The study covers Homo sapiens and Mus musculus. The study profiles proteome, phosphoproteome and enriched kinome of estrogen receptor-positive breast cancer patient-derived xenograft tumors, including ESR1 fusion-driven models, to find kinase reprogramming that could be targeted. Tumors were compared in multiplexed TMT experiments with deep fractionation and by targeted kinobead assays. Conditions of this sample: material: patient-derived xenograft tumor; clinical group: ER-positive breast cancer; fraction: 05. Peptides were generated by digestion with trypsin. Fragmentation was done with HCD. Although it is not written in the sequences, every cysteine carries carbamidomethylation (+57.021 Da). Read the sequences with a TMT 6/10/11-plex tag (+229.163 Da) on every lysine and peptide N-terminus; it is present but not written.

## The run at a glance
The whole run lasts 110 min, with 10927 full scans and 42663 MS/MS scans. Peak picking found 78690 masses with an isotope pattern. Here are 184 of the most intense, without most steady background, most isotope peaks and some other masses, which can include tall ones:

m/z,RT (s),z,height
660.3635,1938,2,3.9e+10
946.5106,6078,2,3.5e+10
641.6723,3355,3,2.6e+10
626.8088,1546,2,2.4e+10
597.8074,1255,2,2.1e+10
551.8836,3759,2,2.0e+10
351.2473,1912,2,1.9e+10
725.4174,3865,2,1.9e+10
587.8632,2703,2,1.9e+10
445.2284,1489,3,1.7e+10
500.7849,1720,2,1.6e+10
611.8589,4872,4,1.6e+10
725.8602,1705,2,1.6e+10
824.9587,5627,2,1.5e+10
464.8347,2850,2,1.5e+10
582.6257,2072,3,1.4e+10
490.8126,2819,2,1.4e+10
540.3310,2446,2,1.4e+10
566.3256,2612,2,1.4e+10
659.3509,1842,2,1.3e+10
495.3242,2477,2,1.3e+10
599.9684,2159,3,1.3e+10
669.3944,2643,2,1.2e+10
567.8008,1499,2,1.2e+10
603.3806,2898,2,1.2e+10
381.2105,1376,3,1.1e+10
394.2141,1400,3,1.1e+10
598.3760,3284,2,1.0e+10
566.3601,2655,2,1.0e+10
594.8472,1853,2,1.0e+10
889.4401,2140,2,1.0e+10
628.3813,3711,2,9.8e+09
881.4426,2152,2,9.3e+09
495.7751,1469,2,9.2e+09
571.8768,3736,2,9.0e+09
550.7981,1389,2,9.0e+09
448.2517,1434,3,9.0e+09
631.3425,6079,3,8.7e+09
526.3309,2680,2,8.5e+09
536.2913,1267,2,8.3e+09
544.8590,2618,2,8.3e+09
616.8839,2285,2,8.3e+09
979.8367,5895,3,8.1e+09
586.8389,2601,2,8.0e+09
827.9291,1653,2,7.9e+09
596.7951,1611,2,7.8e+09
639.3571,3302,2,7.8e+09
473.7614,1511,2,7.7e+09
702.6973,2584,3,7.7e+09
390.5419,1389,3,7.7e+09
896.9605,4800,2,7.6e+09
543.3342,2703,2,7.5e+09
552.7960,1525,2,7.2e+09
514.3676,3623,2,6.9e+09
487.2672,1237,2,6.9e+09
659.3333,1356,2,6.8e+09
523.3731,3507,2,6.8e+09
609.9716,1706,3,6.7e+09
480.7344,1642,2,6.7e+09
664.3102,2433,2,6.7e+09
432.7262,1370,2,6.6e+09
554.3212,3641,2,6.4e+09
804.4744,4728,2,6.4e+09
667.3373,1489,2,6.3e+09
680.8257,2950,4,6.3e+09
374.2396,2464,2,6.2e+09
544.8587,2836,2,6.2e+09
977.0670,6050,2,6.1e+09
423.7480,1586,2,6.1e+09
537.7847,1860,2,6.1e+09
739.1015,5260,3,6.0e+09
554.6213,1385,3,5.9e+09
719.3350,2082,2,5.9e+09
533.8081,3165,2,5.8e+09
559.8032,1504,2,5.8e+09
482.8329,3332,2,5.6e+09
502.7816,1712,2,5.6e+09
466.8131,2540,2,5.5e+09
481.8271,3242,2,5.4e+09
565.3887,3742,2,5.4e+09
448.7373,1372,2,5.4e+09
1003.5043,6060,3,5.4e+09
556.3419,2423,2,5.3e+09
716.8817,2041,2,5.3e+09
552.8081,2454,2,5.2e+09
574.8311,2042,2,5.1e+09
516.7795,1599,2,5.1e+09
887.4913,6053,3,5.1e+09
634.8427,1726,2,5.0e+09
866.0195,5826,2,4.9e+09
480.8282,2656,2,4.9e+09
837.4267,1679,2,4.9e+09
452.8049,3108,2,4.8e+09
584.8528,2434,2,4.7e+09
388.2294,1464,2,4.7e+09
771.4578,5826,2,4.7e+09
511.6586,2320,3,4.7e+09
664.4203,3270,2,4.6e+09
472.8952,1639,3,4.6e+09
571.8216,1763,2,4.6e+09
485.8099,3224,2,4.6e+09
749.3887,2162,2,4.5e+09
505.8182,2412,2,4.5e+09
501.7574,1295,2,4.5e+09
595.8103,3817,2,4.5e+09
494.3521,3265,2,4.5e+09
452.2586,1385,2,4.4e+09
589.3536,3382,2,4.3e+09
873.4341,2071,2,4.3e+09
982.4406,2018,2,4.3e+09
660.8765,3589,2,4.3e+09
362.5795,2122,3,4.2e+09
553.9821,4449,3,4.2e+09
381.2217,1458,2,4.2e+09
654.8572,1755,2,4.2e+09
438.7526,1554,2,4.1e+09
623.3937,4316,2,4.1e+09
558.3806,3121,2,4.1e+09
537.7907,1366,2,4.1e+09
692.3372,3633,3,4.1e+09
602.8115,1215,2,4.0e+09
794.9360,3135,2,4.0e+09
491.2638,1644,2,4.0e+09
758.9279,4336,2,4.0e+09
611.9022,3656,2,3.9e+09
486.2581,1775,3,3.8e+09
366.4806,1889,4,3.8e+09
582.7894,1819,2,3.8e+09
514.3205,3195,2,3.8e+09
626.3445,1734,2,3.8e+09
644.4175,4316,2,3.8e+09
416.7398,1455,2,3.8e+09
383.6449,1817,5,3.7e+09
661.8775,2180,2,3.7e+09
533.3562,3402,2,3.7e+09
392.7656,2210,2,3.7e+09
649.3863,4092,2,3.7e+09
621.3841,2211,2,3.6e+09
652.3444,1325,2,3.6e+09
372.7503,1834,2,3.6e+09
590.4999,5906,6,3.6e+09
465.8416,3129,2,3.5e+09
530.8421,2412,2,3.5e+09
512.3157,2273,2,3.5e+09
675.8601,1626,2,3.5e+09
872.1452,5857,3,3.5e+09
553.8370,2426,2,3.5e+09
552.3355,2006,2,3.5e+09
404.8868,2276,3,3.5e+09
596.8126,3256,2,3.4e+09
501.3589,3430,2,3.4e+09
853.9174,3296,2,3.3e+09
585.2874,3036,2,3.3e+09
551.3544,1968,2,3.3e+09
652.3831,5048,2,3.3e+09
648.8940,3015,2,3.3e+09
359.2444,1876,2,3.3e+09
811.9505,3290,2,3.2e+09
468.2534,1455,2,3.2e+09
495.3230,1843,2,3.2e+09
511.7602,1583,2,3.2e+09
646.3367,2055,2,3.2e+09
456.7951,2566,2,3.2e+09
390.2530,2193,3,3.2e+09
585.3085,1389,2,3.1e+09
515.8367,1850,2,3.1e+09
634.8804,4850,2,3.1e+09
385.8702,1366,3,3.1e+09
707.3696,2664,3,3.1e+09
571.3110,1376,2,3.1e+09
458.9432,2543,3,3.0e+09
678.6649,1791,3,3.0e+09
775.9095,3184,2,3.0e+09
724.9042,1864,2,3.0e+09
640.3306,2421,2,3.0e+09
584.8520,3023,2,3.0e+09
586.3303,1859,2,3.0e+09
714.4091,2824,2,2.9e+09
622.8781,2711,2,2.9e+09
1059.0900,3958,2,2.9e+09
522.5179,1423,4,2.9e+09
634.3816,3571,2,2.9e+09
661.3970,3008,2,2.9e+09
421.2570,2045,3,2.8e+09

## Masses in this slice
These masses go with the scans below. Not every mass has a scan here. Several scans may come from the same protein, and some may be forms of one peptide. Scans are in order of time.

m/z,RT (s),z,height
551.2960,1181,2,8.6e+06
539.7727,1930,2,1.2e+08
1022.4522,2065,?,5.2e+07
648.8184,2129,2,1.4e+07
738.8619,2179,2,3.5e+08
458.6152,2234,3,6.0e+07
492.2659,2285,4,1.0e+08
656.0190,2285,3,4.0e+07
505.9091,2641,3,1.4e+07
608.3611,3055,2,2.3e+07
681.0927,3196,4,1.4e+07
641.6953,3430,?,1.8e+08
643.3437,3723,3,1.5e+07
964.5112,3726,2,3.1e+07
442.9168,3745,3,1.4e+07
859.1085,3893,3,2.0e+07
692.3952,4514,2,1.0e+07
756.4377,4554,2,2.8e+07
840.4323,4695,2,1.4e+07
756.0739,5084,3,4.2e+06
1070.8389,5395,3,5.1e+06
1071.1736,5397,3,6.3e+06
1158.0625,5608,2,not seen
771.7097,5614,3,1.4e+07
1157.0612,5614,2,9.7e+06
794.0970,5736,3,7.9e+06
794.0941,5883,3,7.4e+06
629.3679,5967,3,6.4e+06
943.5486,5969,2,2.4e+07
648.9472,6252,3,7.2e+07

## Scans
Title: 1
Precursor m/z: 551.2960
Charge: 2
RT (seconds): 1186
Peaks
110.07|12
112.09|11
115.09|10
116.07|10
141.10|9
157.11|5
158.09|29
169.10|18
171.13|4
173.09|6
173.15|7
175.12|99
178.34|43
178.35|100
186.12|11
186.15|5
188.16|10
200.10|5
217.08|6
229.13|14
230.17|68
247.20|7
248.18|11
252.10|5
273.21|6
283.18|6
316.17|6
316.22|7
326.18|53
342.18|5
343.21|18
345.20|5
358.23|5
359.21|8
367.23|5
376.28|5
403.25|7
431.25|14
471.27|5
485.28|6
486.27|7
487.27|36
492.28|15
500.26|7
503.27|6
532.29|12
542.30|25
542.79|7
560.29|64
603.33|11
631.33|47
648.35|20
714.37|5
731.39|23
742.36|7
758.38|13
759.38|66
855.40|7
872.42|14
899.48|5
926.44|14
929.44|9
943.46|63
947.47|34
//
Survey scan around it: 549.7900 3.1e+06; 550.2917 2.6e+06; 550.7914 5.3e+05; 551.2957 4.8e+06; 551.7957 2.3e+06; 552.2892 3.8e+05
Interpretation: NSEAQPAR
Certainty: almost certain, 99%
Assigned peaks: y_1 +R (175.12), y_3 +PA (343.21), y_4 +Q (471.27), y_5 +A (542.30), y_7 +SE (758.38), b_2 +NS (431.25), b_3 +E (560.29), b_4 +A (631.33), b_5 +Q (759.38), y_1-H2O (157.11), y_1-NH3 (158.09), y_2-NH3 (229.13), y_3-NH3 (326.18), b_5-NH3 (742.36), a_1 (316.22), a_2 (403.25), a_3 (532.29), a_4 (603.33), a_5 (731.39), precursor-NH3^2 (542.79), internal PA-CO (141.10), internal PA (169.10), internal AQ (200.10), internal SE (217.08), immonium R-NH3 (112.09), tag ion (230.17)

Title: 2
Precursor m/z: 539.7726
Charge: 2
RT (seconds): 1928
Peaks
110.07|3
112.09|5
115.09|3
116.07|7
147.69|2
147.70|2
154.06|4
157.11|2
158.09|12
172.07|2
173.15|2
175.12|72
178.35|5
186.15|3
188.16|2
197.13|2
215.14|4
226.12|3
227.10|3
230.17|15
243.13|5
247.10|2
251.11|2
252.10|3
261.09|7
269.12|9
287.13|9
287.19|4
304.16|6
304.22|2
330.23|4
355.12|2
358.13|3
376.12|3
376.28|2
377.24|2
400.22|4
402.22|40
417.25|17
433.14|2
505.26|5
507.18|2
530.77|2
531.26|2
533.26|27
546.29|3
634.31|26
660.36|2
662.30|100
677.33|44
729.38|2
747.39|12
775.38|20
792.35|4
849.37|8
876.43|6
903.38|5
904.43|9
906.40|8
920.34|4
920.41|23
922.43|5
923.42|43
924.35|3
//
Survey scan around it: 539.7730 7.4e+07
Interpretation: GDMEIER
Certainty: almost certain, 99%
Assigned peaks: y_1 +R (175.12), y_2 +E (304.16), y_3 +I (417.25), y_4 +E (546.29), y_5 +M (677.33), y_6 +D (792.35), b_1 +G (287.19), b_2 +D (402.22), b_3 +M (533.26), b_4 +E (662.30), b_5 +I (775.38), b_6 +E (904.43), y_1-H2O (157.11), y_1-NH3 (158.09), y_2-NH3 (287.13), y_3-NH3 (400.22), a_3 (505.26), a_4 (634.31), a_5 (747.39), a_6 (876.43), precursor-H2O^2 (530.77), precursor-NH3^2 (531.26), internal EI-CO (215.14), internal EI (243.13), internal ME (261.09), internal DME (376.12), immonium R-NH3 (112.09), tag ion (230.17)

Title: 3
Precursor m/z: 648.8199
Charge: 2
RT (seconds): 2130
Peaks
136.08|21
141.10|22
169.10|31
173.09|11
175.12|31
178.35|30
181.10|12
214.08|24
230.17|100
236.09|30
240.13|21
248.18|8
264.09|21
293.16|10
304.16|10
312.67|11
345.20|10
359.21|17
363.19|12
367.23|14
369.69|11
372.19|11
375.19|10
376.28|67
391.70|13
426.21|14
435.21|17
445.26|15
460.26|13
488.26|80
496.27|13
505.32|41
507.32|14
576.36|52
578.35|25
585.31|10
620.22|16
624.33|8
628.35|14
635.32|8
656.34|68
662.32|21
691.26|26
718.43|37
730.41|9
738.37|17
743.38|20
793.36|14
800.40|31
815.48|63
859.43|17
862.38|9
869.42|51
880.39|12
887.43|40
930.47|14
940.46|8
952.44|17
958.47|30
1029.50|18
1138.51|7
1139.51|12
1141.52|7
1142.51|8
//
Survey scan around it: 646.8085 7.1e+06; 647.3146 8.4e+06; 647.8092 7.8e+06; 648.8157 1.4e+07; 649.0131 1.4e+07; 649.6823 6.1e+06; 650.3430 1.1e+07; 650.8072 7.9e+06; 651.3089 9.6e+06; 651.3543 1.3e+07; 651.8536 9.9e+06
Interpretation: DSTEMSLER
Certainty: highly likely, 90%
Assigned peaks: y_1 +R (175.12), y_2 +E (304.16), y_5 +MSL (635.32), y_8 +STE (952.44), b_1 +D (345.20), b_4 +STE (662.32), b_5 +M (793.36), b_6 +S (880.39), b_6-H2O (862.38), tag ion (230.17)

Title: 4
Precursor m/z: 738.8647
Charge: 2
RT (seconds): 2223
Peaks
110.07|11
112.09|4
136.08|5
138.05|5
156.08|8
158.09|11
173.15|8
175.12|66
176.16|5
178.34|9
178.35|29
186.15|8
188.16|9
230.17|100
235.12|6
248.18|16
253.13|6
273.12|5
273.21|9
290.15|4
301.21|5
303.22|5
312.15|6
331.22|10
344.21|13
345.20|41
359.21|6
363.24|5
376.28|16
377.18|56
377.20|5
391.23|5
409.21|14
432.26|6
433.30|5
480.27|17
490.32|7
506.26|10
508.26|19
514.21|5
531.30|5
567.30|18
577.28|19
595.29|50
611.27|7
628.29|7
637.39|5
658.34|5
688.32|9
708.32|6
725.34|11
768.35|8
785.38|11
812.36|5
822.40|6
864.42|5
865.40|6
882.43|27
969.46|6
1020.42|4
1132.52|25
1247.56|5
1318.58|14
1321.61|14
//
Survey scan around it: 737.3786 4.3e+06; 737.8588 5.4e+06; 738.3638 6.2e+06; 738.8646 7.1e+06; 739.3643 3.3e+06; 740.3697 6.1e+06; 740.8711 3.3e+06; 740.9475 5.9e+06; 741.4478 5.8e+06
Interpretation: DYSPPPVDSDR
Certainty: highly likely, 90%
Assigned peaks: y_1 +R (175.12), y_2 +D (290.15), y_3 +S (377.18), y_6 +PVD (688.32), y_7 +P (785.38), y_8 +P (882.43), y_9 +S (969.46), y_10 +Y (1132.52), b_1 +D (345.20), b_2 +Y (508.26), b_3 +S (595.29), y_1-NH3 (158.09), y_2-NH3 (273.12), y_7-NH3 (768.35), y_8-H2O (864.42), y_8-NH3 (865.40), b_3-H2O (577.28), a_2 (480.27), a_3 (567.30), internal PVD (312.15), internal PPPV (391.23), internal PPVD (409.21), internal PPPVD (506.26), internal PVDSD (514.21), internal PPVDSD (611.27), immonium R-NH3 (112.09), immonium Y (136.08), tag ion (230.17)

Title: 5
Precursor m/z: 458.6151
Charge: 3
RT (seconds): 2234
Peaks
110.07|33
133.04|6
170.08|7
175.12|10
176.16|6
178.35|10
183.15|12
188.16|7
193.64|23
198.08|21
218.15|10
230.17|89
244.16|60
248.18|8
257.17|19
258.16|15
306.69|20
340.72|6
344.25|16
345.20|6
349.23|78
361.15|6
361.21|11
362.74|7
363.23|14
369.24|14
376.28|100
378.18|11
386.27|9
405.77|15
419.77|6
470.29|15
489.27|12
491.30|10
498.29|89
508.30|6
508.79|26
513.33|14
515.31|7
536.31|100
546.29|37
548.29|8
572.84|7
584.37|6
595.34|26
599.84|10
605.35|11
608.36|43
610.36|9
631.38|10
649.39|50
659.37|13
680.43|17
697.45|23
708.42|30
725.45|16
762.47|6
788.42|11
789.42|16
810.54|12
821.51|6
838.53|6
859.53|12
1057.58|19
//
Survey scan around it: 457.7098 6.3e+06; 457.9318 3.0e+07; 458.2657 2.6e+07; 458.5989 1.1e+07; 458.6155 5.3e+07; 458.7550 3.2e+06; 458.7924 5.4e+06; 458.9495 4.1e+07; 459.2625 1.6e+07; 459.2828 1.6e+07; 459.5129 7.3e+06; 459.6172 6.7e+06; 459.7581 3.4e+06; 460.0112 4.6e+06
Interpretation: REPIICK
Certainty: almost certain, 99%
Assigned peaks: y_1 +K (376.28), y_2 +C (536.31), y_3 +I (649.39), y_4 +I (762.47), y_5 +P (859.53), b_1 +R (386.27), b_1^2 (193.64), b_2 +E (515.31), b_2^2 (258.16), b_3^2 +P (306.69), b_4 +I (725.45), b_4^2 (363.23), b_5 +I (838.53), b_5^2 (419.77), y_3-H2O (631.38), b_2-NH3 (498.29), b_3-NH3 (595.34), b_4-NH3 (708.42), b_5-NH3 (821.51), a_3 (584.37), a_4 (697.45), a_5 (810.54), immonium C(cam) (133.04), tag ion (230.17)

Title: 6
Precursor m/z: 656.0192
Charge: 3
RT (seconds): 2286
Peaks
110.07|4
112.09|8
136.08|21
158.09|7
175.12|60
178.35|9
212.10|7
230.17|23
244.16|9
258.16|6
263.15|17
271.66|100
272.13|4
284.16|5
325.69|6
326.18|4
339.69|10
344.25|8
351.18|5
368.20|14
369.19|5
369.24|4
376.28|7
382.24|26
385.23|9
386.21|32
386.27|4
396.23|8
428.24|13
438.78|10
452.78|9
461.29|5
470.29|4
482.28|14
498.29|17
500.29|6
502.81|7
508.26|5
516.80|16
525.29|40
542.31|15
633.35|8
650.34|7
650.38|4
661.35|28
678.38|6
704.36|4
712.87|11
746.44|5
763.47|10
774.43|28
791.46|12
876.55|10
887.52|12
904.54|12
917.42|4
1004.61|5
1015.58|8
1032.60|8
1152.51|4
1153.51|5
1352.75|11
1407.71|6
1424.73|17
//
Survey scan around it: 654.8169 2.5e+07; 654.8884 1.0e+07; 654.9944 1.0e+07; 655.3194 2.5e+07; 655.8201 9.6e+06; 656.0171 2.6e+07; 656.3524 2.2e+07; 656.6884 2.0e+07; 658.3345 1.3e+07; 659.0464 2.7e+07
Interpretation: REYLLQYNDPNRR
Certainty: almost certain, 99%
Assigned peaks: y_1 +R (175.12), y_4 +PNR (542.31), y_4^2 (271.66), b_1 +R (386.27), b_2^2 +E (258.16), b_3 +Y (678.38), b_3^2 (339.69), b_4 +L (791.46), b_4^2 (396.23), b_5 +L (904.54), b_5^2 (452.78), b_6 +Q (1032.60), b_6^2 (516.80), b_9 +YND (1424.73), b_9^2 (712.87), y_1-NH3 (158.09), y_3-NH3 (428.24), y_4-NH3 (525.29), y_4-NH3^2 (263.15), y_7-NH3 (917.42), b_2-NH3 (498.29), b_3-NH3 (661.35), b_4-NH3 (774.43), b_5-NH3 (887.52), b_6-NH3 (1015.58), b_9-NH3 (1407.71), b_9-NH3^2 (704.36), a_3 (650.38), a_4 (763.47), a_5 (876.55), a_6 (1004.61), precursor-NH3^3 (650.34), internal PN (212.10), internal PNR (368.20), immonium R-NH3 (112.09), immonium Y (136.08), tag ion (230.17)

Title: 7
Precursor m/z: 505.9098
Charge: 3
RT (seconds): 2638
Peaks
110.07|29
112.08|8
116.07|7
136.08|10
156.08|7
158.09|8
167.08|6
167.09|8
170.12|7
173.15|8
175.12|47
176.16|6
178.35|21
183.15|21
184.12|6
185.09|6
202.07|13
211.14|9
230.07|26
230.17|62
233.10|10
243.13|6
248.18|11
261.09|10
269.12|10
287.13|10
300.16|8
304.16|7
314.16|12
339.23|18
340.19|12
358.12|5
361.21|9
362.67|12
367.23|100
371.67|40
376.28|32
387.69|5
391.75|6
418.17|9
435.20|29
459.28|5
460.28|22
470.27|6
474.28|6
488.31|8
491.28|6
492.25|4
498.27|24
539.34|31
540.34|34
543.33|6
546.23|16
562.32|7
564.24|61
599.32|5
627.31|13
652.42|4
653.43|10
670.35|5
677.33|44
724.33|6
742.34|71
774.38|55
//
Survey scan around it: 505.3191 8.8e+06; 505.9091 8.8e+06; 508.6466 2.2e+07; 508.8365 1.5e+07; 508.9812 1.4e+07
Interpretation: HMEDPLEMER
Certainty: almost certain, 99%
Assigned peaks: y_1 +R (175.12), y_2 +E (304.16), y_3 +M (435.20), y_4 +E (564.24), y_5 +L (677.33), y_6 +P (774.38), y_6^2 (387.69), b_1 +H (367.23), b_1^2 (184.12), b_2 +M (498.27), b_3 +E (627.31), b_3^2 (314.16), b_4 +D (742.34), b_4^2 (371.67), y_1-NH3 (158.09), y_2-NH3 (287.13), y_3-NH3 (418.17), y_4-H2O (546.23), b_4-H2O (724.33), b_4-H2O^2 (362.67), a_1 (339.23), a_2 (470.27), a_3 (599.32), internal PL-CO (183.15), internal PL (211.14), internal ME-CO (233.10), internal LE (243.13), internal ME (261.09), internal PLE (340.19), immonium H (110.07), tag ion (230.17)

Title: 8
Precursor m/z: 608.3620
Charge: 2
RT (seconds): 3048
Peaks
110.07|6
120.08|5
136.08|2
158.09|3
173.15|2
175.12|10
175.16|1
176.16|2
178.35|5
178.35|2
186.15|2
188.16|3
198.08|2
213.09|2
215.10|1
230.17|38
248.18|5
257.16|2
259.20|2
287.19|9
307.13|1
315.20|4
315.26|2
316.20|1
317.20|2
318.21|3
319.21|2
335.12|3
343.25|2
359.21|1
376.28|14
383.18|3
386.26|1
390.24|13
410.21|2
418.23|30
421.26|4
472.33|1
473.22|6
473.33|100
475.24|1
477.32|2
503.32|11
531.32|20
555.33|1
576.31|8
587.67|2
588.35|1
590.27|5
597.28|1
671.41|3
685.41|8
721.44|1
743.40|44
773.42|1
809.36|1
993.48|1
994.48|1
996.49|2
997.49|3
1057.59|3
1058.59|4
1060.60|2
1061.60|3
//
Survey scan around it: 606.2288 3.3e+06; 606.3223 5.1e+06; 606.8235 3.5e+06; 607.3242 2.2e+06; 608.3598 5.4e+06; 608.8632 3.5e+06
Interpretation: GMLPDPK
Certainty: almost certain, 99%
Assigned peaks: y_1 +K (376.28), y_2 +P (473.33), y_3 +D (588.35), y_4 +P (685.41), b_1 +G (287.19), b_2 +M (418.23), b_3 +L (531.32), b_5 +PD (743.40), a_1 (259.20), a_2 (390.24), a_3 (503.32), internal PD (213.09), tag ion (230.17)

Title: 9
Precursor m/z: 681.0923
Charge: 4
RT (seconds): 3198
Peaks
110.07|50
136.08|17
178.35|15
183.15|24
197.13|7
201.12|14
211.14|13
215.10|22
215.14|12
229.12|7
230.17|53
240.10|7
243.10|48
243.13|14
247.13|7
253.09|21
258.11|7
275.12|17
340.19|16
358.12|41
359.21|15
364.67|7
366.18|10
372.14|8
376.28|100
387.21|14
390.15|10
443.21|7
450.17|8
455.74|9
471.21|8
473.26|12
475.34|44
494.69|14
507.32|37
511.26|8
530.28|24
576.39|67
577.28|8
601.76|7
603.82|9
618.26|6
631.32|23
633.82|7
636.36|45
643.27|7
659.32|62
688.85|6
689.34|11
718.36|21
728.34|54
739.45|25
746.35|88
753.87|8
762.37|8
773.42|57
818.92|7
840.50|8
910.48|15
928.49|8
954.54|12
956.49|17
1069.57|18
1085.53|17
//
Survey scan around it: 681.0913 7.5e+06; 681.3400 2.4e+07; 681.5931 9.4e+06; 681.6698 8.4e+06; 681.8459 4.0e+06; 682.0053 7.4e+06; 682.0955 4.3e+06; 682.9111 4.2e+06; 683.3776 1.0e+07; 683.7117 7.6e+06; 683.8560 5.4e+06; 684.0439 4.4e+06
Interpretation: ENGESPLELEQLDQHHEMK
Certainty: almost certain, 99%
Assigned peaks: y_1 +K (376.28), y_2 +M (507.32), y_3 +E (636.36), y_4 +H (773.42), y_4^2 (387.21), y_5 +H (910.48), y_5^2 (455.74), y_7^2 +DQ (577.28), y_8^2 +L (633.82), y_10^2 +EQ (762.37), y_11^2 +L (818.92), b_1 +E (359.21), b_2 +N (473.26), b_3 +G (530.28), b_4 +E (659.32), b_5 +S (746.35), b_7 +PL (956.49), b_8 +E (1085.53), y_6-NH3^2 (511.26), y_9-H2O^2 (688.85), y_9-NH3^2 (689.34), b_5-H2O (728.34), a_4 (631.32), a_5 (718.36), a_7 (928.49), internal PL-CO (183.15), internal LD-CO (201.12), internal PL (211.14), internal LE-CO (215.14), internal LD (229.12), internal EQ-H2O (240.10), internal LE (243.13), internal HH-CO (247.13), internal EQ (258.11), internal HH (275.12), internal PLE (340.19), immonium H (110.07), tag ion (230.17)

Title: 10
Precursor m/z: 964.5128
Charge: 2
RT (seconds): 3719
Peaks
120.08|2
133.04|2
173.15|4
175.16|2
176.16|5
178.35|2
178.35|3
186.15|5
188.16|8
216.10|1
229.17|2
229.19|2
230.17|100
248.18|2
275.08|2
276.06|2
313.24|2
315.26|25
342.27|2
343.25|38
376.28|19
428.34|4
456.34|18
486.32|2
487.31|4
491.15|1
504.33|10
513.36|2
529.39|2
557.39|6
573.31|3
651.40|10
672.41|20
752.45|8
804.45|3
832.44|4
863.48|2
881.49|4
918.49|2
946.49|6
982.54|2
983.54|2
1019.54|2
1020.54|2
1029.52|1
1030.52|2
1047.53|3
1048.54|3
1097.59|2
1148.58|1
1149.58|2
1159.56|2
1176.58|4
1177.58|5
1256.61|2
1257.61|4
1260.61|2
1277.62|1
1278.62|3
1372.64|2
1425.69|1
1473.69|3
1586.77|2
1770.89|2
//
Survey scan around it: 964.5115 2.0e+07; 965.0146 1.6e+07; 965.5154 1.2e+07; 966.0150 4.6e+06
Interpretation: LLTDCNTETFQK
Certainty: almost certain, 99%
Assigned peaks: y_1 +K (376.28), y_2 +Q (504.33), y_3 +F (651.40), y_4 +T (752.45), y_5 +E (881.49), y_6 +T (982.54), y_8 +CN (1256.61), b_1 +L (343.25), b_2 +L (456.34), b_3 +T (557.39), b_4 +D (672.41), b_5 +C (832.44), b_6 +N (946.49), b_7 +T (1047.53), b_8 +E (1176.58), b_9 +T (1277.62), y_2-H2O (486.32), y_2-NH3 (487.31), y_5-H2O (863.48), b_7-H2O (1029.52), a_1 (315.26), a_2 (428.34), a_3 (529.39), a_5 (804.45), a_6 (918.49), a_7 (1019.54), a_8 (1148.58), internal NT (216.10), internal CN (275.08), internal DC (276.06), internal TDCN (491.15), immonium F (120.08), immonium C(cam) (133.04), tag ion (230.17), y_6 isotope (983.54), a_7 isotope (1020.54), b_7-H2O isotope (1030.52), b_7 isotope (1048.54), b_8 isotope (1177.58)

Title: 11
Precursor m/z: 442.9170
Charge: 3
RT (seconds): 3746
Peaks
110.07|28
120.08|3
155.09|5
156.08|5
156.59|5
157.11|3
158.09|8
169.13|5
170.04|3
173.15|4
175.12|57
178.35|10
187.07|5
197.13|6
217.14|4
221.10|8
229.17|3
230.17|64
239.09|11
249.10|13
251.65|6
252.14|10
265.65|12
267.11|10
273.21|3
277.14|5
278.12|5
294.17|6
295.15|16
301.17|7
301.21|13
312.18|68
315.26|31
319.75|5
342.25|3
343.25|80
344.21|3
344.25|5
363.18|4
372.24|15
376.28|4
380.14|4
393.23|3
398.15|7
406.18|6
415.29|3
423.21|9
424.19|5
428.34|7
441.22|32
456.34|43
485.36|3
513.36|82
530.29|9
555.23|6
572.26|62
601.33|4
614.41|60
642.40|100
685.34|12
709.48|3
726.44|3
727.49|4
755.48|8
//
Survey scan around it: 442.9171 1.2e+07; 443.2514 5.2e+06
Interpretation: LLGEIMEHR
Certainty: almost certain, 99%
Assigned peaks: y_1 +R (175.12), y_2 +H (312.18), y_2^2 (156.59), y_3 +E (441.22), y_4 +M (572.26), y_5 +I (685.34), b_1 +L (343.25), b_2 +L (456.34), b_3 +G (513.36), b_4 +E (642.40), b_5 +I (755.48), y_1-H2O (157.11), y_1-NH3 (158.09), y_2-H2O (294.17), y_2-NH3 (295.15), y_3-H2O (423.21), y_3-NH3 (424.19), y_4-NH3 (555.23), a_1 (315.26), a_2 (428.34), a_3 (485.36), a_4 (614.41), a_5 (727.49), internal GE (187.07), internal EH-H2O (249.10), internal EH (267.11), internal MEH-H2O (380.14), internal MEH (398.15), immonium H (110.07), tag ion (230.17)

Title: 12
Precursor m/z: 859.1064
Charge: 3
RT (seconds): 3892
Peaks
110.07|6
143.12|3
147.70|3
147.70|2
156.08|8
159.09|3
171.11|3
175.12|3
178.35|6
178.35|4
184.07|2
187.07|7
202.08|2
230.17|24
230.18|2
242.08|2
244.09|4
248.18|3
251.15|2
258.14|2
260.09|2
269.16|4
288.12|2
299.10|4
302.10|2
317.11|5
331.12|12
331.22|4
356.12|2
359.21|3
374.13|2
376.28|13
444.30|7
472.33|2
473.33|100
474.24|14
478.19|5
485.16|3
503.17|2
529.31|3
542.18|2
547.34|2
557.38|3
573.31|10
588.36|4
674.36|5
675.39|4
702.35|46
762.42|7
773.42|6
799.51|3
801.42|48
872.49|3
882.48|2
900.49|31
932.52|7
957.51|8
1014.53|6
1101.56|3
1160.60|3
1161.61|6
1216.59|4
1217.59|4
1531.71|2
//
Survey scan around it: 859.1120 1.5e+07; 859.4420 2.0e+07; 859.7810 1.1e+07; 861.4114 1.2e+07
Interpretation: EDVEVVGGSDGEGAIGLSSDPK
Certainty: almost certain, 99%
Assigned peaks: y_1 +K (376.28), y_2 +P (473.33), y_3 +D (588.36), y_4 +S (675.39), y_5 +S (762.42), y_7 +GL (932.52), b_1 +E (359.21), b_2 +D (474.24), b_3 +V (573.31), b_4 +E (702.35), b_5 +V (801.42), b_6 +V (900.49), b_7 +G (957.51), b_8 +G (1014.53), b_9 +S (1101.56), b_10 +D (1216.59), b_6-H2O (882.48), a_1 (331.22), a_4 (674.36), a_5 (773.42), a_6 (872.49), internal IG-CO (143.12), internal IG (171.11), internal GGS-H2O (184.07), internal GE (187.07), internal GGS (202.08), internal GSD-H2O (242.08), internal GEG (244.09), internal GLS (258.14), internal GSD (260.09), internal DGE (302.10), internal GGSD (317.11), tag ion (230.17), b_10 isotope (1217.59)

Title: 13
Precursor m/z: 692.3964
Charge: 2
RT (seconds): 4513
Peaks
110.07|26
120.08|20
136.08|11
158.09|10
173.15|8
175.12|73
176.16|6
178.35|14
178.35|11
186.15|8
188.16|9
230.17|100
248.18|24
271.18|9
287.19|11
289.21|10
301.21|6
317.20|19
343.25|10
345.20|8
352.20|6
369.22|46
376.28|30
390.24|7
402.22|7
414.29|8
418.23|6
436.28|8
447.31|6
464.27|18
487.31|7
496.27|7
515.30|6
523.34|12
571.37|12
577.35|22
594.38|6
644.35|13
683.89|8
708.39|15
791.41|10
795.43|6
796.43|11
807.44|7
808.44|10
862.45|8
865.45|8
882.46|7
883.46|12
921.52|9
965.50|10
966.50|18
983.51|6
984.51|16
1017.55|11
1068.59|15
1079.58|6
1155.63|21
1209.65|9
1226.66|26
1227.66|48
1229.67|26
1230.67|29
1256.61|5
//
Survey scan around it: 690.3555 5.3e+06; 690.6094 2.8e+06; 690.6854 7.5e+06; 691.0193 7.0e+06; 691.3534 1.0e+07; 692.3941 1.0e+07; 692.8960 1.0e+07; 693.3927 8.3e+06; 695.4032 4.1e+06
Interpretation: SFIMSSTLIR
Certainty: almost certain, 99%
Assigned peaks: y_1 +R (175.12), y_7 (807.44), b_1 +S (317.20), b_2 +F (464.27), b_3 +I (577.35), b_4 +M (708.39), b_5 +S (795.43), b_6 +S (882.46), b_7 +T (983.51), y_1-NH3 (158.09), y_2-NH3 (271.18), b_7-H2O (965.50), a_1 (289.21), a_2 (436.28), immonium F (120.08), tag ion (230.17)
Likely co-fragmented peptide: DGIEFAFK [z=2] - y_1 (376.28), b_2 (402.22), b_3 (515.30), y_2 (523.34), y_3 (594.38), b_4 (644.35), b_5 (791.41), b_6 (862.45)

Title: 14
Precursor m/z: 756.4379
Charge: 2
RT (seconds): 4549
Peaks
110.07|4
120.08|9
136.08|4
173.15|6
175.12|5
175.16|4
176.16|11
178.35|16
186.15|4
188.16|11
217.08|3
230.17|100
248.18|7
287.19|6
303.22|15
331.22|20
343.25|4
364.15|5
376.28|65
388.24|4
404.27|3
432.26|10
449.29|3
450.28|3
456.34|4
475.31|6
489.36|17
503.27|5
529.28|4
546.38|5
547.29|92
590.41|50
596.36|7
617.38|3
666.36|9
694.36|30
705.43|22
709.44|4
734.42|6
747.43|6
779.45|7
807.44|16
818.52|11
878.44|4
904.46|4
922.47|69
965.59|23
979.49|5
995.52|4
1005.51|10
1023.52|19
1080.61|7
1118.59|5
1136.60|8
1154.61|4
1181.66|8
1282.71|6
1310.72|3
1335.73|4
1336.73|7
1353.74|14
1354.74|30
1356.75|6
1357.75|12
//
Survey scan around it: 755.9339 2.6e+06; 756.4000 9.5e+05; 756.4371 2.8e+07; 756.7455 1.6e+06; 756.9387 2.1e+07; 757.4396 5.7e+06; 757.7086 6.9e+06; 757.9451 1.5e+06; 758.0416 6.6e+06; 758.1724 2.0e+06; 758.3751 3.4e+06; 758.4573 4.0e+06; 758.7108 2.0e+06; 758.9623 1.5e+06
Interpretation: TTDFLDTIK
Certainty: almost certain, 99%
Assigned peaks: y_1 +K (376.28), y_2 +I (489.36), y_3 +T (590.41), y_4 +D (705.43), y_5 +L (818.52), y_6 +F (965.59), y_7 +D (1080.61), y_8 +T (1181.66), b_1 +T (331.22), b_2 +T (432.26), b_3 +D (547.29), b_4 +F (694.36), b_5 +L (807.44), b_6 +D (922.47), b_7 +T (1023.52), b_8 +I (1136.60), b_3-H2O (529.28), b_6-H2O (904.46), b_7-H2O (1005.51), b_8-H2O (1118.59), a_1 (303.22), a_2 (404.27), a_4 (666.36), a_5 (779.45), a_7 (995.52), precursor-H2O^2 (747.43), internal TD (217.08), internal TDF (364.15), immonium F (120.08), tag ion (230.17)

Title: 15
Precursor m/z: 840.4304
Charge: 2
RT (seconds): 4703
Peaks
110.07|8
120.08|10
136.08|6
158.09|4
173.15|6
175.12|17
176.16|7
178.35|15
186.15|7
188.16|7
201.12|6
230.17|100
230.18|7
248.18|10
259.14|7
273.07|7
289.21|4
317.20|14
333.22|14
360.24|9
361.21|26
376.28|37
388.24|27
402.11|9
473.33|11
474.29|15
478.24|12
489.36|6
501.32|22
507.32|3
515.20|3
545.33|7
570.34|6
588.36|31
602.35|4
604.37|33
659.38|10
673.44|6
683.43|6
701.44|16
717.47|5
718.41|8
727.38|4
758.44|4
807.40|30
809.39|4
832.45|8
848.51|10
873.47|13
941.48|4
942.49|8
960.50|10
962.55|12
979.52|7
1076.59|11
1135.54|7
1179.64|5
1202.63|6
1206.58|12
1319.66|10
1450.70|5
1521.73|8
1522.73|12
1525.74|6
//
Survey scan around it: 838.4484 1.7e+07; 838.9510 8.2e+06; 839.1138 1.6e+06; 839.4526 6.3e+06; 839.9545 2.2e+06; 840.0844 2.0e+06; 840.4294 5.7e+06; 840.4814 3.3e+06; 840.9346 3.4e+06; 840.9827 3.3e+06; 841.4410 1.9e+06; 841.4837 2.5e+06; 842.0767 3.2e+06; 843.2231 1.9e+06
Interpretation: MLAGGVDSLEAMTR
Certainty: almost certain, 99%
Assigned peaks: y_1 +R (175.12), y_4 +AMT (478.24), y_7 +SLE (807.40), y_11 (1135.54), y_12 +A (1206.58), y_13 +L (1319.66), b_1 +M (361.21), b_2 +L (474.29), b_3 +A (545.33), b_4 +G (602.35), b_5 +G (659.38), b_6 +V (758.44), b_7 +D (873.47), b_8 +S (960.50), b_10 +LE (1202.63), y_1-NH3 (158.09), y_2-NH3 (259.14), b_8-H2O (942.49), a_1 (333.22), tag ion (230.17)

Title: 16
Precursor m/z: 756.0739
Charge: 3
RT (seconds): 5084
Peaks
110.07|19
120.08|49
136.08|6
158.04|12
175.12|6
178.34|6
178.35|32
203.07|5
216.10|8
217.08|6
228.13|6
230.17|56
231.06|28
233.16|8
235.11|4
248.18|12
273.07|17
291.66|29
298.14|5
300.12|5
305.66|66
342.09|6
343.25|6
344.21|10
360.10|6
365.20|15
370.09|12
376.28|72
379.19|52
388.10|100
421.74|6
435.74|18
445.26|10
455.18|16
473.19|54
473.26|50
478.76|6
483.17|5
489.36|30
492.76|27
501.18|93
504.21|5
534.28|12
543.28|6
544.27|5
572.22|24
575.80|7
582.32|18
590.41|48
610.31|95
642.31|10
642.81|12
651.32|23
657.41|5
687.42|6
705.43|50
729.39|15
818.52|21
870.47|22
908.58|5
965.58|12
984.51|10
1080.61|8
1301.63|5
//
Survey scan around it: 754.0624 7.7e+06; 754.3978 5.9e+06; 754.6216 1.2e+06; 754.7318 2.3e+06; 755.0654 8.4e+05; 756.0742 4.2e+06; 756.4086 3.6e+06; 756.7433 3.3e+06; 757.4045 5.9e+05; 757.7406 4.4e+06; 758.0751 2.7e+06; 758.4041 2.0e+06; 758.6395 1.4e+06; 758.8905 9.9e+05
Against scan 14, the neutral mass is about 754.34 Da heavier. Shared peaks include that scan's y_1, y_2, y_3, y_4, y_5, y_6 and y_7. Moved by the same mass: that scan's b_3 to 1301.63 (b_9 here).
Interpretation: NEHFLNTTDFLDTIK
Certainty: almost certain, 99%
Assigned peaks: y_1 +K (376.28), y_2 +I (489.36), y_3 +T (590.41), y_4 +D (705.43), y_5 +L (818.52), y_6 +F (965.58), y_7 +D (1080.61), b_1 +N (344.21), b_2 +E (473.26), b_3 +H (610.31), b_3^2 (305.66), b_4^2 +F (379.19), b_5 +L (870.47), b_5^2 (435.74), b_6 +N (984.51), b_6^2 (492.76), b_7^2 +T (543.28), b_9 +TD (1301.63), b_9^2 (651.32), y_4-H2O (687.42), b_7-H2O^2 (534.28), b_9-H2O^2 (642.31), b_9-NH3^2 (642.81), a_2 (445.26), a_3 (582.32), internal NT (216.10), internal TD (217.08), internal LN (228.13), immonium H (110.07), immonium F (120.08), tag ion (230.17)

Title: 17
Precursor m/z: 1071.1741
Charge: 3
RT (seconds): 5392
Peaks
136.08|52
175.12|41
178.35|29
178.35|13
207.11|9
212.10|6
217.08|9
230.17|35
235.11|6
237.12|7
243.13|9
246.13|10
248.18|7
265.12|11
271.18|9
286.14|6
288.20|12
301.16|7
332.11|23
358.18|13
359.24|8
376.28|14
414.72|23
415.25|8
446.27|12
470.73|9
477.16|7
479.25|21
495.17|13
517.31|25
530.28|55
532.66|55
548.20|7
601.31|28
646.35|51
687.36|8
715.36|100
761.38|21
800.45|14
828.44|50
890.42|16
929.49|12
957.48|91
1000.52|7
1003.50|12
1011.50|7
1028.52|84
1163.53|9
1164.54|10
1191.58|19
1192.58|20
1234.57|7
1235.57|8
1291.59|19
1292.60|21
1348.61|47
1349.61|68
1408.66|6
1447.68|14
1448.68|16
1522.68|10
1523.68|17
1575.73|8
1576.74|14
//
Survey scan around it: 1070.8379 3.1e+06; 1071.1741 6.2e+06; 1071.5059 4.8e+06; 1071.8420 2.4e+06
Interpretation: GQDANLEAYTDDLGAVGGACLEDEASALR at M+1
Certainty: almost certain, 99%
Assigned peaks: y_1 +R (175.12), y_2 +L (288.20), y_3 +A (359.24), y_4 +S (446.27), y_5 +A (517.31), y_6 +E (646.35), y_7 +D (761.38), y_8 +E (890.42), y_9 +L (1003.50), y_10 +C (1163.53), y_11 +A (1234.57), y_12 +G (1291.59), y_13 +G (1348.61), y_14 +V (1447.68), y_16 +GA (1575.73), b_2 +GQ (415.25), b_3 +D (530.28), b_4 +A (601.31), b_5 +N (715.36), b_6 +L (828.44), b_7 +E (957.48), b_8 +A (1028.52), b_9 +Y (1191.58), b_12 +TDD (1522.68), y_2-NH3 (271.18), b_8-NH3 (1011.50), a_5 (687.36), a_6 (800.45), a_7 (929.49), a_8 (1000.52), internal AY-CO (207.11), internal TD (217.08), internal AY (235.11), internal YT-CO (237.12), internal LE (243.13), internal YT (265.12), internal DLG (286.14), internal TDD (332.11), internal YTDD (495.17), immonium Y (136.08), tag ion (230.17), y_10 isotope (1164.54), b_9 isotope (1192.58), y_11 isotope (1235.57), y_12 isotope (1292.60), y_13 isotope (1349.61), y_14 isotope (1448.68), b_12 isotope (1523.68), y_16 isotope (1576.74)

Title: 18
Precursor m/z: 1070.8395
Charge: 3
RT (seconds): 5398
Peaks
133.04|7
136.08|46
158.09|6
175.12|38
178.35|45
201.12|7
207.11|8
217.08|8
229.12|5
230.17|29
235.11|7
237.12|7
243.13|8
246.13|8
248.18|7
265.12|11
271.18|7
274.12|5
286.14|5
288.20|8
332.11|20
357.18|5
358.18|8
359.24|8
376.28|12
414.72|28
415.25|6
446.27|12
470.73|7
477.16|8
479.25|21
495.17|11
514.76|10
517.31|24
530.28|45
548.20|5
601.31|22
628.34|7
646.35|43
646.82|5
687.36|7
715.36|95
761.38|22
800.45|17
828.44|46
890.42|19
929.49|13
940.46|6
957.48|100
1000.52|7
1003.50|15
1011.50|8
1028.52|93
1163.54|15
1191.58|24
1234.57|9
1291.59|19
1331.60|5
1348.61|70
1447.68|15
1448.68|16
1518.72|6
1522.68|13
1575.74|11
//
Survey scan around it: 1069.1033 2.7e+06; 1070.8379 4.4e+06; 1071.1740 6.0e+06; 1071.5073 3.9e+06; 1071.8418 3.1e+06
Interpretation: GQDANLEAYTDDLGAVGGACLEDEASALR
Certainty: almost certain, 99%
Assigned peaks: y_1 +R (175.12), y_2 +L (288.20), y_3 +A (359.24), y_4 +S (446.27), y_5 +A (517.31), y_6 +E (646.35), y_7 +D (761.38), y_8 +E (890.42), y_9 +L (1003.50), y_10 +C (1163.54), y_11 +A (1234.57), y_12 +G (1291.59), y_13 +G (1348.61), y_14 +V (1447.68), y_15 +A (1518.72), y_16 +G (1575.74), b_2 +GQ (415.25), b_3 +D (530.28), b_4 +A (601.31), b_5 +N (715.36), b_6 +L (828.44), b_7 +E (957.48), b_8 +A (1028.52), b_9 +Y (1191.58), b_12 +TDD (1522.68), y_1-NH3 (158.09), y_2-NH3 (271.18), y_6-H2O (628.34), y_13-NH3 (1331.60), b_7-NH3 (940.46), b_8-NH3 (1011.50), a_5 (687.36), a_6 (800.45), a_7 (929.49), a_8 (1000.52), internal DL-CO (201.12), internal AY-CO (207.11), internal TD (217.08), internal DL (229.12), internal AY (235.11), internal YT-CO (237.12), internal LE (243.13), internal CL-CO (246.13), internal YT (265.12), internal CL (274.12), internal DLG (286.14), internal TDD (332.11), internal NLE (357.18), internal YTDD (495.17), immonium C(cam) (133.04), immonium Y (136.08), tag ion (230.17), y_14 isotope (1448.68)

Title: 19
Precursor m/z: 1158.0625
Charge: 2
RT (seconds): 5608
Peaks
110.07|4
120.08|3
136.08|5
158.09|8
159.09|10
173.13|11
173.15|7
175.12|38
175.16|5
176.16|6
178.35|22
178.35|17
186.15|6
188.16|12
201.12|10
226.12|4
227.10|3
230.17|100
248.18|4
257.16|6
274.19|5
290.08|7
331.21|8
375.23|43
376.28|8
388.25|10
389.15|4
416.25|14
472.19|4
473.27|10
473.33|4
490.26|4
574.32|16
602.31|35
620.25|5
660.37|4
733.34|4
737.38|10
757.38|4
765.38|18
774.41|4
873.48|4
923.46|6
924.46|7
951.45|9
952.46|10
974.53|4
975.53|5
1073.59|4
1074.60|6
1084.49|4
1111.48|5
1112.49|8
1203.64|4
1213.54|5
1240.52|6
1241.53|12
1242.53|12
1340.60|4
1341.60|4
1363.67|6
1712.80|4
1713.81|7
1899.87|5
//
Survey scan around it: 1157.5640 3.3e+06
Interpretation: WGEYWCEVTVNGLDTVR at M+2
Certainty: almost certain, 99%
Assigned peaks: y_1 +R (175.12), y_2 +V (274.19), y_3 +T (375.23), y_4 +D (490.26), y_6 +GL (660.37), y_7 +N (774.41), y_8 +V (873.48), y_9 +T (974.53), y_10 +V (1073.59), b_1 +W (416.25), b_2 +G (473.27), b_3 +E (602.31), b_4 +Y (765.38), b_5 +W (951.45), b_6 +C (1111.48), b_7 +E (1240.52), y_1-NH3 (158.09), y_2-NH3 (257.16), y_7-NH3 (757.38), a_1 (388.25), a_3 (574.32), a_4 (737.38), a_5 (923.46), internal VT-CO (173.13), internal VT (201.12), internal CE (290.08), internal CEV (389.15), immonium Y (136.08), immonium W (159.09), tag ion (230.17), a_5 isotope (924.46), b_5 isotope (952.46), y_9 isotope (975.53), y_10 isotope (1074.60), b_6 isotope (1112.49), b_7 isotope (1241.53), b_7 2nd isotope (1242.53)

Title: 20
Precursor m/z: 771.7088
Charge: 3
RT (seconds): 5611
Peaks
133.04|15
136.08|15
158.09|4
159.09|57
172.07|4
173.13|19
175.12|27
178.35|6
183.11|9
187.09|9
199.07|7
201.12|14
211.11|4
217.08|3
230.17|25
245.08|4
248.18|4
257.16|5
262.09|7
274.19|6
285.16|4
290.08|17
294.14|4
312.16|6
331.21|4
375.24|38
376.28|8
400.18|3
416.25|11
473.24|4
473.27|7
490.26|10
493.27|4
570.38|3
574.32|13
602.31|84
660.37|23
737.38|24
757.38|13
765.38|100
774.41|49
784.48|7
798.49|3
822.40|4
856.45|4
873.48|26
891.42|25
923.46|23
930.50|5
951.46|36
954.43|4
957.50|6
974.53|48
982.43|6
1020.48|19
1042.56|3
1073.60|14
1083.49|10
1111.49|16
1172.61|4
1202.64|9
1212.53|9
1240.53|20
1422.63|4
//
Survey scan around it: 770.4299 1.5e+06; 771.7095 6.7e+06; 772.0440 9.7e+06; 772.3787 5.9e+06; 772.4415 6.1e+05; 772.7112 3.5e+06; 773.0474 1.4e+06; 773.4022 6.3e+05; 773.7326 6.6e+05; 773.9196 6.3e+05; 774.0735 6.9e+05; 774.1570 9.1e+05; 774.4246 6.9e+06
Interpretation: WGEYWCEVTVNGLDTVR
Certainty: almost certain, 99%
Assigned peaks: y_1 +R (175.12), y_2 +V (274.19), y_3 +T (375.24), y_4 +D (490.26), y_6 +GL (660.37), y_7 +N (774.41), y_8 +V (873.48), y_9 +T (974.53), y_10 +V (1073.60), y_11 +E (1202.64), b_1 +W (416.25), b_2 +G (473.27), b_3 +E (602.31), b_4 +Y (765.38), b_5 +W (951.46), b_6 +C (1111.49), b_7 +E (1240.53), y_1-NH3 (158.09), y_2-NH3 (257.16), y_4-NH3 (473.24), y_7-NH3 (757.38), y_8-NH3 (856.45), y_9-NH3 (957.50), b_9-H2O (1422.63), a_3 (574.32), a_4 (737.38), a_5 (923.46), a_6 (1083.49), a_7 (1212.53), internal NG (172.07), internal VT-CO (173.13), internal VT-H2O (183.11), internal DT-H2O (199.07), internal VT (201.12), internal DT (217.08), internal CE-CO (262.09), internal NGL (285.16), internal CE (290.08), internal NGLD (400.18), immonium C(cam) (133.04), immonium Y (136.08), immonium W (159.09), tag ion (230.17)

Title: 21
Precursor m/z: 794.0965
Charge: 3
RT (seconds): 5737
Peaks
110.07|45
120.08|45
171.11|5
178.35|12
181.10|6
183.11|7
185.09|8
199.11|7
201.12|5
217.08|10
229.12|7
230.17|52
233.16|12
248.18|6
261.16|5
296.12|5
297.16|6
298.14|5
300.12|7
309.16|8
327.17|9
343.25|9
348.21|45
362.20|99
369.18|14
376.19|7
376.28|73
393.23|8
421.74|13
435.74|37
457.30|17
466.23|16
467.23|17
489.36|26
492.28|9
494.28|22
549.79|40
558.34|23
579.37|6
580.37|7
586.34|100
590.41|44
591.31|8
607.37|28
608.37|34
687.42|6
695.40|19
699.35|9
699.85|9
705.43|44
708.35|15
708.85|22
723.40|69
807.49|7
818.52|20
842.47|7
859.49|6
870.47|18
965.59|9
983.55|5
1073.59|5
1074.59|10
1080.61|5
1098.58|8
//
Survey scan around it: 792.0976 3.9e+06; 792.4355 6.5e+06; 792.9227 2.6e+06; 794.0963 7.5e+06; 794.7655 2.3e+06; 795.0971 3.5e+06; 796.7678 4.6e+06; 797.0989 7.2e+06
Compared with scan 16, the neutral mass is about 114.07 Da heavier. Shared peaks include scan 16's y_1, y_2, y_3, y_4, y_5, y_6 and y_7. Moved by the same mass, divided by the ion's charge: scan 16's b_6 to 1098.58 (b_7 here), b_6^2 to 549.79 (b_7^2 here), b_9^2 to 708.35 (b_10^2 here).
Interpretation: LNEHFLN[+0.9840]TTDFLDTIK
Certainty: almost certain, 99%
Assigned peaks: y_1 +K (376.28), y_2 +I (489.36), y_3 +T (590.41), y_4 +D (705.43), y_5 +L (818.52), y_6 +F (965.59), y_7 +D (1080.61), b_1 +L (343.25), b_2 +N (457.30), b_3 +E (586.34), b_4 +H (723.40), b_4^2 (362.20), b_5 +F (870.47), b_5^2 (435.74), b_6 +L (983.55), b_6^2 (492.28), b_7 +N[+0.9840] (1098.58), b_7^2 (549.79), b_10^2 +TTD (708.35), y_4-H2O (687.42), b_8-H2O^2 (591.31), b_10-H2O^2 (699.35), a_3 (558.34), a_4 (695.40), a_5 (842.47), internal LN[+0.9840]-CO (201.12), internal N[+0.9840]T (217.08), internal LN[+0.9840] (229.12), internal FL-CO (233.16), internal FL (261.16), internal FLN[+0.9840] (376.19), immonium H (110.07), immonium F (120.08), tag ion (230.17), b_10-H2O^2 isotope (699.85), b_10^2 isotope (708.85)

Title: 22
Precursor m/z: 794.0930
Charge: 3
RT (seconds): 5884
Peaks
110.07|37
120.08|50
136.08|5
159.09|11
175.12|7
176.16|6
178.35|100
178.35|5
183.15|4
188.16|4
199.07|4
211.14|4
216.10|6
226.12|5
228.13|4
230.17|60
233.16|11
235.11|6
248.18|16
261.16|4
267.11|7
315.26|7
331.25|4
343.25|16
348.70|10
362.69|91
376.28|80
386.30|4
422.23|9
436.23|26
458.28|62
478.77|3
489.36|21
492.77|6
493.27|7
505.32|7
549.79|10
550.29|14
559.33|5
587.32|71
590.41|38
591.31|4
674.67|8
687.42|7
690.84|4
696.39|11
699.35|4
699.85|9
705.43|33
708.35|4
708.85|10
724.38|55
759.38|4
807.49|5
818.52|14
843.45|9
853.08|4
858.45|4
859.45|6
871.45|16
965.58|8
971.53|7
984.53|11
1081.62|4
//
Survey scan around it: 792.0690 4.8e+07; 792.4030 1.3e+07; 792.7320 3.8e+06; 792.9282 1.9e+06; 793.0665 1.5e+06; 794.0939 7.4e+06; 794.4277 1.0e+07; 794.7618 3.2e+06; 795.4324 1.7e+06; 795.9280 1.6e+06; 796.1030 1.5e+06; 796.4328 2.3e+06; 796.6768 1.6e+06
The same precursor as scan 21, but 2 min later. A modification may sit on another residue here, which would move the fragments between the two sites. Recurring here: scan 21's b_7^2, b_10^2, y_1, y_2, y_3, y_4, y_5 and y_6.
Interpretation: LN[+0.9840]EHFLNTTDFLDTIK
Certainty: almost certain, 99%
Assigned peaks: y_1 +K (376.28), y_2 +I (489.36), y_3 +T (590.41), y_4 +D (705.43), y_5 +L (818.52), y_6 +F (965.58), b_1 +L (343.25), b_2 +N[+0.9840] (458.28), b_3 +E (587.32), b_4 +H (724.38), b_4^2 (362.69), b_5 +F (871.45), b_5^2 (436.23), b_6 +L (984.53), b_6^2 (492.77), b_7^2 +N (549.79), b_10^2 +TTD (708.35), y_4-H2O (687.42), b_8-H2O^2 (591.31), b_10-H2O^2 (699.35), b_10-NH3^2 (699.85), a_1 (315.26), a_3 (559.33), a_4 (696.39), a_5 (843.45), internal NT (216.10), internal LN (228.13), internal FL-CO (233.16), internal FL (261.16), internal EH (267.11), immonium H (110.07), immonium F (120.08), tag ion (230.17), b_6^2 isotope (493.27)

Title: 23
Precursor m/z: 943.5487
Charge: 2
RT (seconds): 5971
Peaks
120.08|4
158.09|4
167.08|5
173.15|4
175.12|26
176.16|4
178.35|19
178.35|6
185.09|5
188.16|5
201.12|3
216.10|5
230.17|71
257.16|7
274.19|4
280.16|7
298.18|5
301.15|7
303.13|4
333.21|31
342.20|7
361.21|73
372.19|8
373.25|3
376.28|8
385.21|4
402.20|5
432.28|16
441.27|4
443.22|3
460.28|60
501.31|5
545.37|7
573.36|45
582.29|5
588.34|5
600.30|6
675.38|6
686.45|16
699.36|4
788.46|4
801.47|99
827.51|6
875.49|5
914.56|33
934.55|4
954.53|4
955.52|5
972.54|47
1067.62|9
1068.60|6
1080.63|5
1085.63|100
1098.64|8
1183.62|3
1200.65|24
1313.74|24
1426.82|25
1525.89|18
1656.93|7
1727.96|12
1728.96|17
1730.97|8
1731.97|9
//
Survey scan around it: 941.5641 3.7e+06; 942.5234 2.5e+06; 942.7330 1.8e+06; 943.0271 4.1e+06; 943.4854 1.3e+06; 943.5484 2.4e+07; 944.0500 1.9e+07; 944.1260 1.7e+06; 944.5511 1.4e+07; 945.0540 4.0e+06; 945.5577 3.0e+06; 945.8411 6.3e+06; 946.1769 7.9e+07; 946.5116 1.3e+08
Interpretation: MVLLDLPSISSQVVR
Certainty: almost certain, 99%
Assigned peaks: y_1 +R (175.12), y_2 +V (274.19), y_3 +V (373.25), y_4 +Q (501.31), y_5 +S (588.34), y_6 +S (675.38), y_7 +I (788.46), y_8 +S (875.49), y_9 +P (972.54), y_10 +L (1085.63), y_11 +D (1200.65), y_12 +L (1313.74), y_13 +L (1426.82), y_14 +V (1525.89), b_1 +M (361.21), b_2 +V (460.28), b_3 +L (573.36), b_4 +L (686.45), b_5 +D (801.47), b_6 +L (914.56), b_8 +PS (1098.64), y_1-NH3 (158.09), y_2-NH3 (257.16), y_9-H2O (954.53), y_9-NH3 (955.52), y_10-H2O (1067.62), y_10-NH3 (1068.60), y_11-NH3 (1183.62), b_8-H2O (1080.63), a_1 (333.21), a_2 (432.28), a_3 (545.37), precursor-H2O^2 (934.55), internal PS-H2O (167.08), internal PS (185.09), internal SI (201.12), internal SQ (216.10), internal LPS-H2O (280.16), internal LPS (298.18), internal SSQ (303.13), internal LLD (342.20), internal PSIS (385.21), internal SSQV (402.20), internal VLLD (441.27), internal PSISSQ (600.30), tag ion (230.17)

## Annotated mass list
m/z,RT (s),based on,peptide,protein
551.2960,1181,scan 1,NSEAQPAR,SCAP
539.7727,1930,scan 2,GDMEIER,Cygb
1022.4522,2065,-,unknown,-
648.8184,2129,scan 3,DSTEMSLER,ZNF629
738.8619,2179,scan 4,DYSPPPVDSDR,SCAP
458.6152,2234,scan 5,REPIICK,Idh2
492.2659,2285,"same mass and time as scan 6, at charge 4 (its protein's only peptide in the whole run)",REYLLQYNDPNRR,NDUFB4 (rests on one peptide)
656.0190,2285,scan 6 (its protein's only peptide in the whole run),REYLLQYNDPNRR,NDUFB4 (rests on one peptide)
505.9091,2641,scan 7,HMEDPLEMER,Cygb
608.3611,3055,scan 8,GMLPDPK,SLC25A4 (or a close relative)
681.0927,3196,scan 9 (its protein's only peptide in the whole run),ENGESPLELEQLDQHHEMK,FGD4 (rests on one peptide)
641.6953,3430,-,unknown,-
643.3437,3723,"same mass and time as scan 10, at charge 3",LLTDCNTETFQK,VPS53
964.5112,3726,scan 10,LLTDCNTETFQK,VPS53
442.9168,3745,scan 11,LLGEIMEHR,SMC6
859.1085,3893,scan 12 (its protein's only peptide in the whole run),EDVEVVGGSDGEGAIGLSSDPK,CDC26 (rests on one peptide)
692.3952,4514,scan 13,SFIMSSTLIR,ZNF629
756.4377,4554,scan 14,TTDFLDTIK,Idh2
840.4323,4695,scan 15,MLAGGVDSLEAMTR,VPS53
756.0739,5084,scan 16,NEHFLNTTDFLDTIK,Idh2
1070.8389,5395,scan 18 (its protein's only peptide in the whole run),GQDANLEAYTDDLGAVGGACLEDEASALR,Wipi2 (rests on one peptide)
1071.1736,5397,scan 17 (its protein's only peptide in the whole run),GQDANLEAYTDDLGAVGGACLEDEASALR at M+1,Wipi2 (rests on one peptide)
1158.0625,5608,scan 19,WGEYWCEVTVNGLDTVR at M+2,MRPL9
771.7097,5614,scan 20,WGEYWCEVTVNGLDTVR,MRPL9
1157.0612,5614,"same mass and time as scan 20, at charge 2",WGEYWCEVTVNGLDTVR,MRPL9
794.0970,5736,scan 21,LNEHFLN[+0.9840]TTDFLDTIK,Idh2
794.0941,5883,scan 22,LN[+0.9840]EHFLNTTDFLDTIK,Idh2
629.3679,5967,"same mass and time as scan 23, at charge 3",MVLLDLPSISSQVVR,VPS53
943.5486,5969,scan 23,MVLLDLPSISSQVVR,VPS53
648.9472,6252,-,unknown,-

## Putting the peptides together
- Scans 1 and 4: 2 peptides of Sterol regulatory element-binding protein cleavage-activating protein (SCAP, Q12770). These scans cover residues 63-73 and 1241-1248 of its 1279 residues.
- Scans 2 and 7: 2 peptides of Cytoglobin (Cygb, Q9CX80, Mus musculus). These scans cover residues 6-12 and 65-74 of its 190 residues.
- Scans 3 and 13: 2 peptides of Zinc finger protein 629 (ZNF629, Q9UEG4). These scans cover residues 57-65 and 438-447 of its 869 residues.
- Scans 5, 14, 16, 21 and 22: 4 peptides of Isocitrate dehydrogenase [NADP], mitochondrial (Idh2, P54071, Mus musculus). These scans cover residues 149-155 and 427-442 of its 452 residues.
- Scans 10, 15 and 23: 3 peptides of Vacuolar protein sorting-associated protein 53 homolog (VPS53, Q5VIR6). These scans cover residues 154-167, 705-719 and 760-771 of its 832 residues.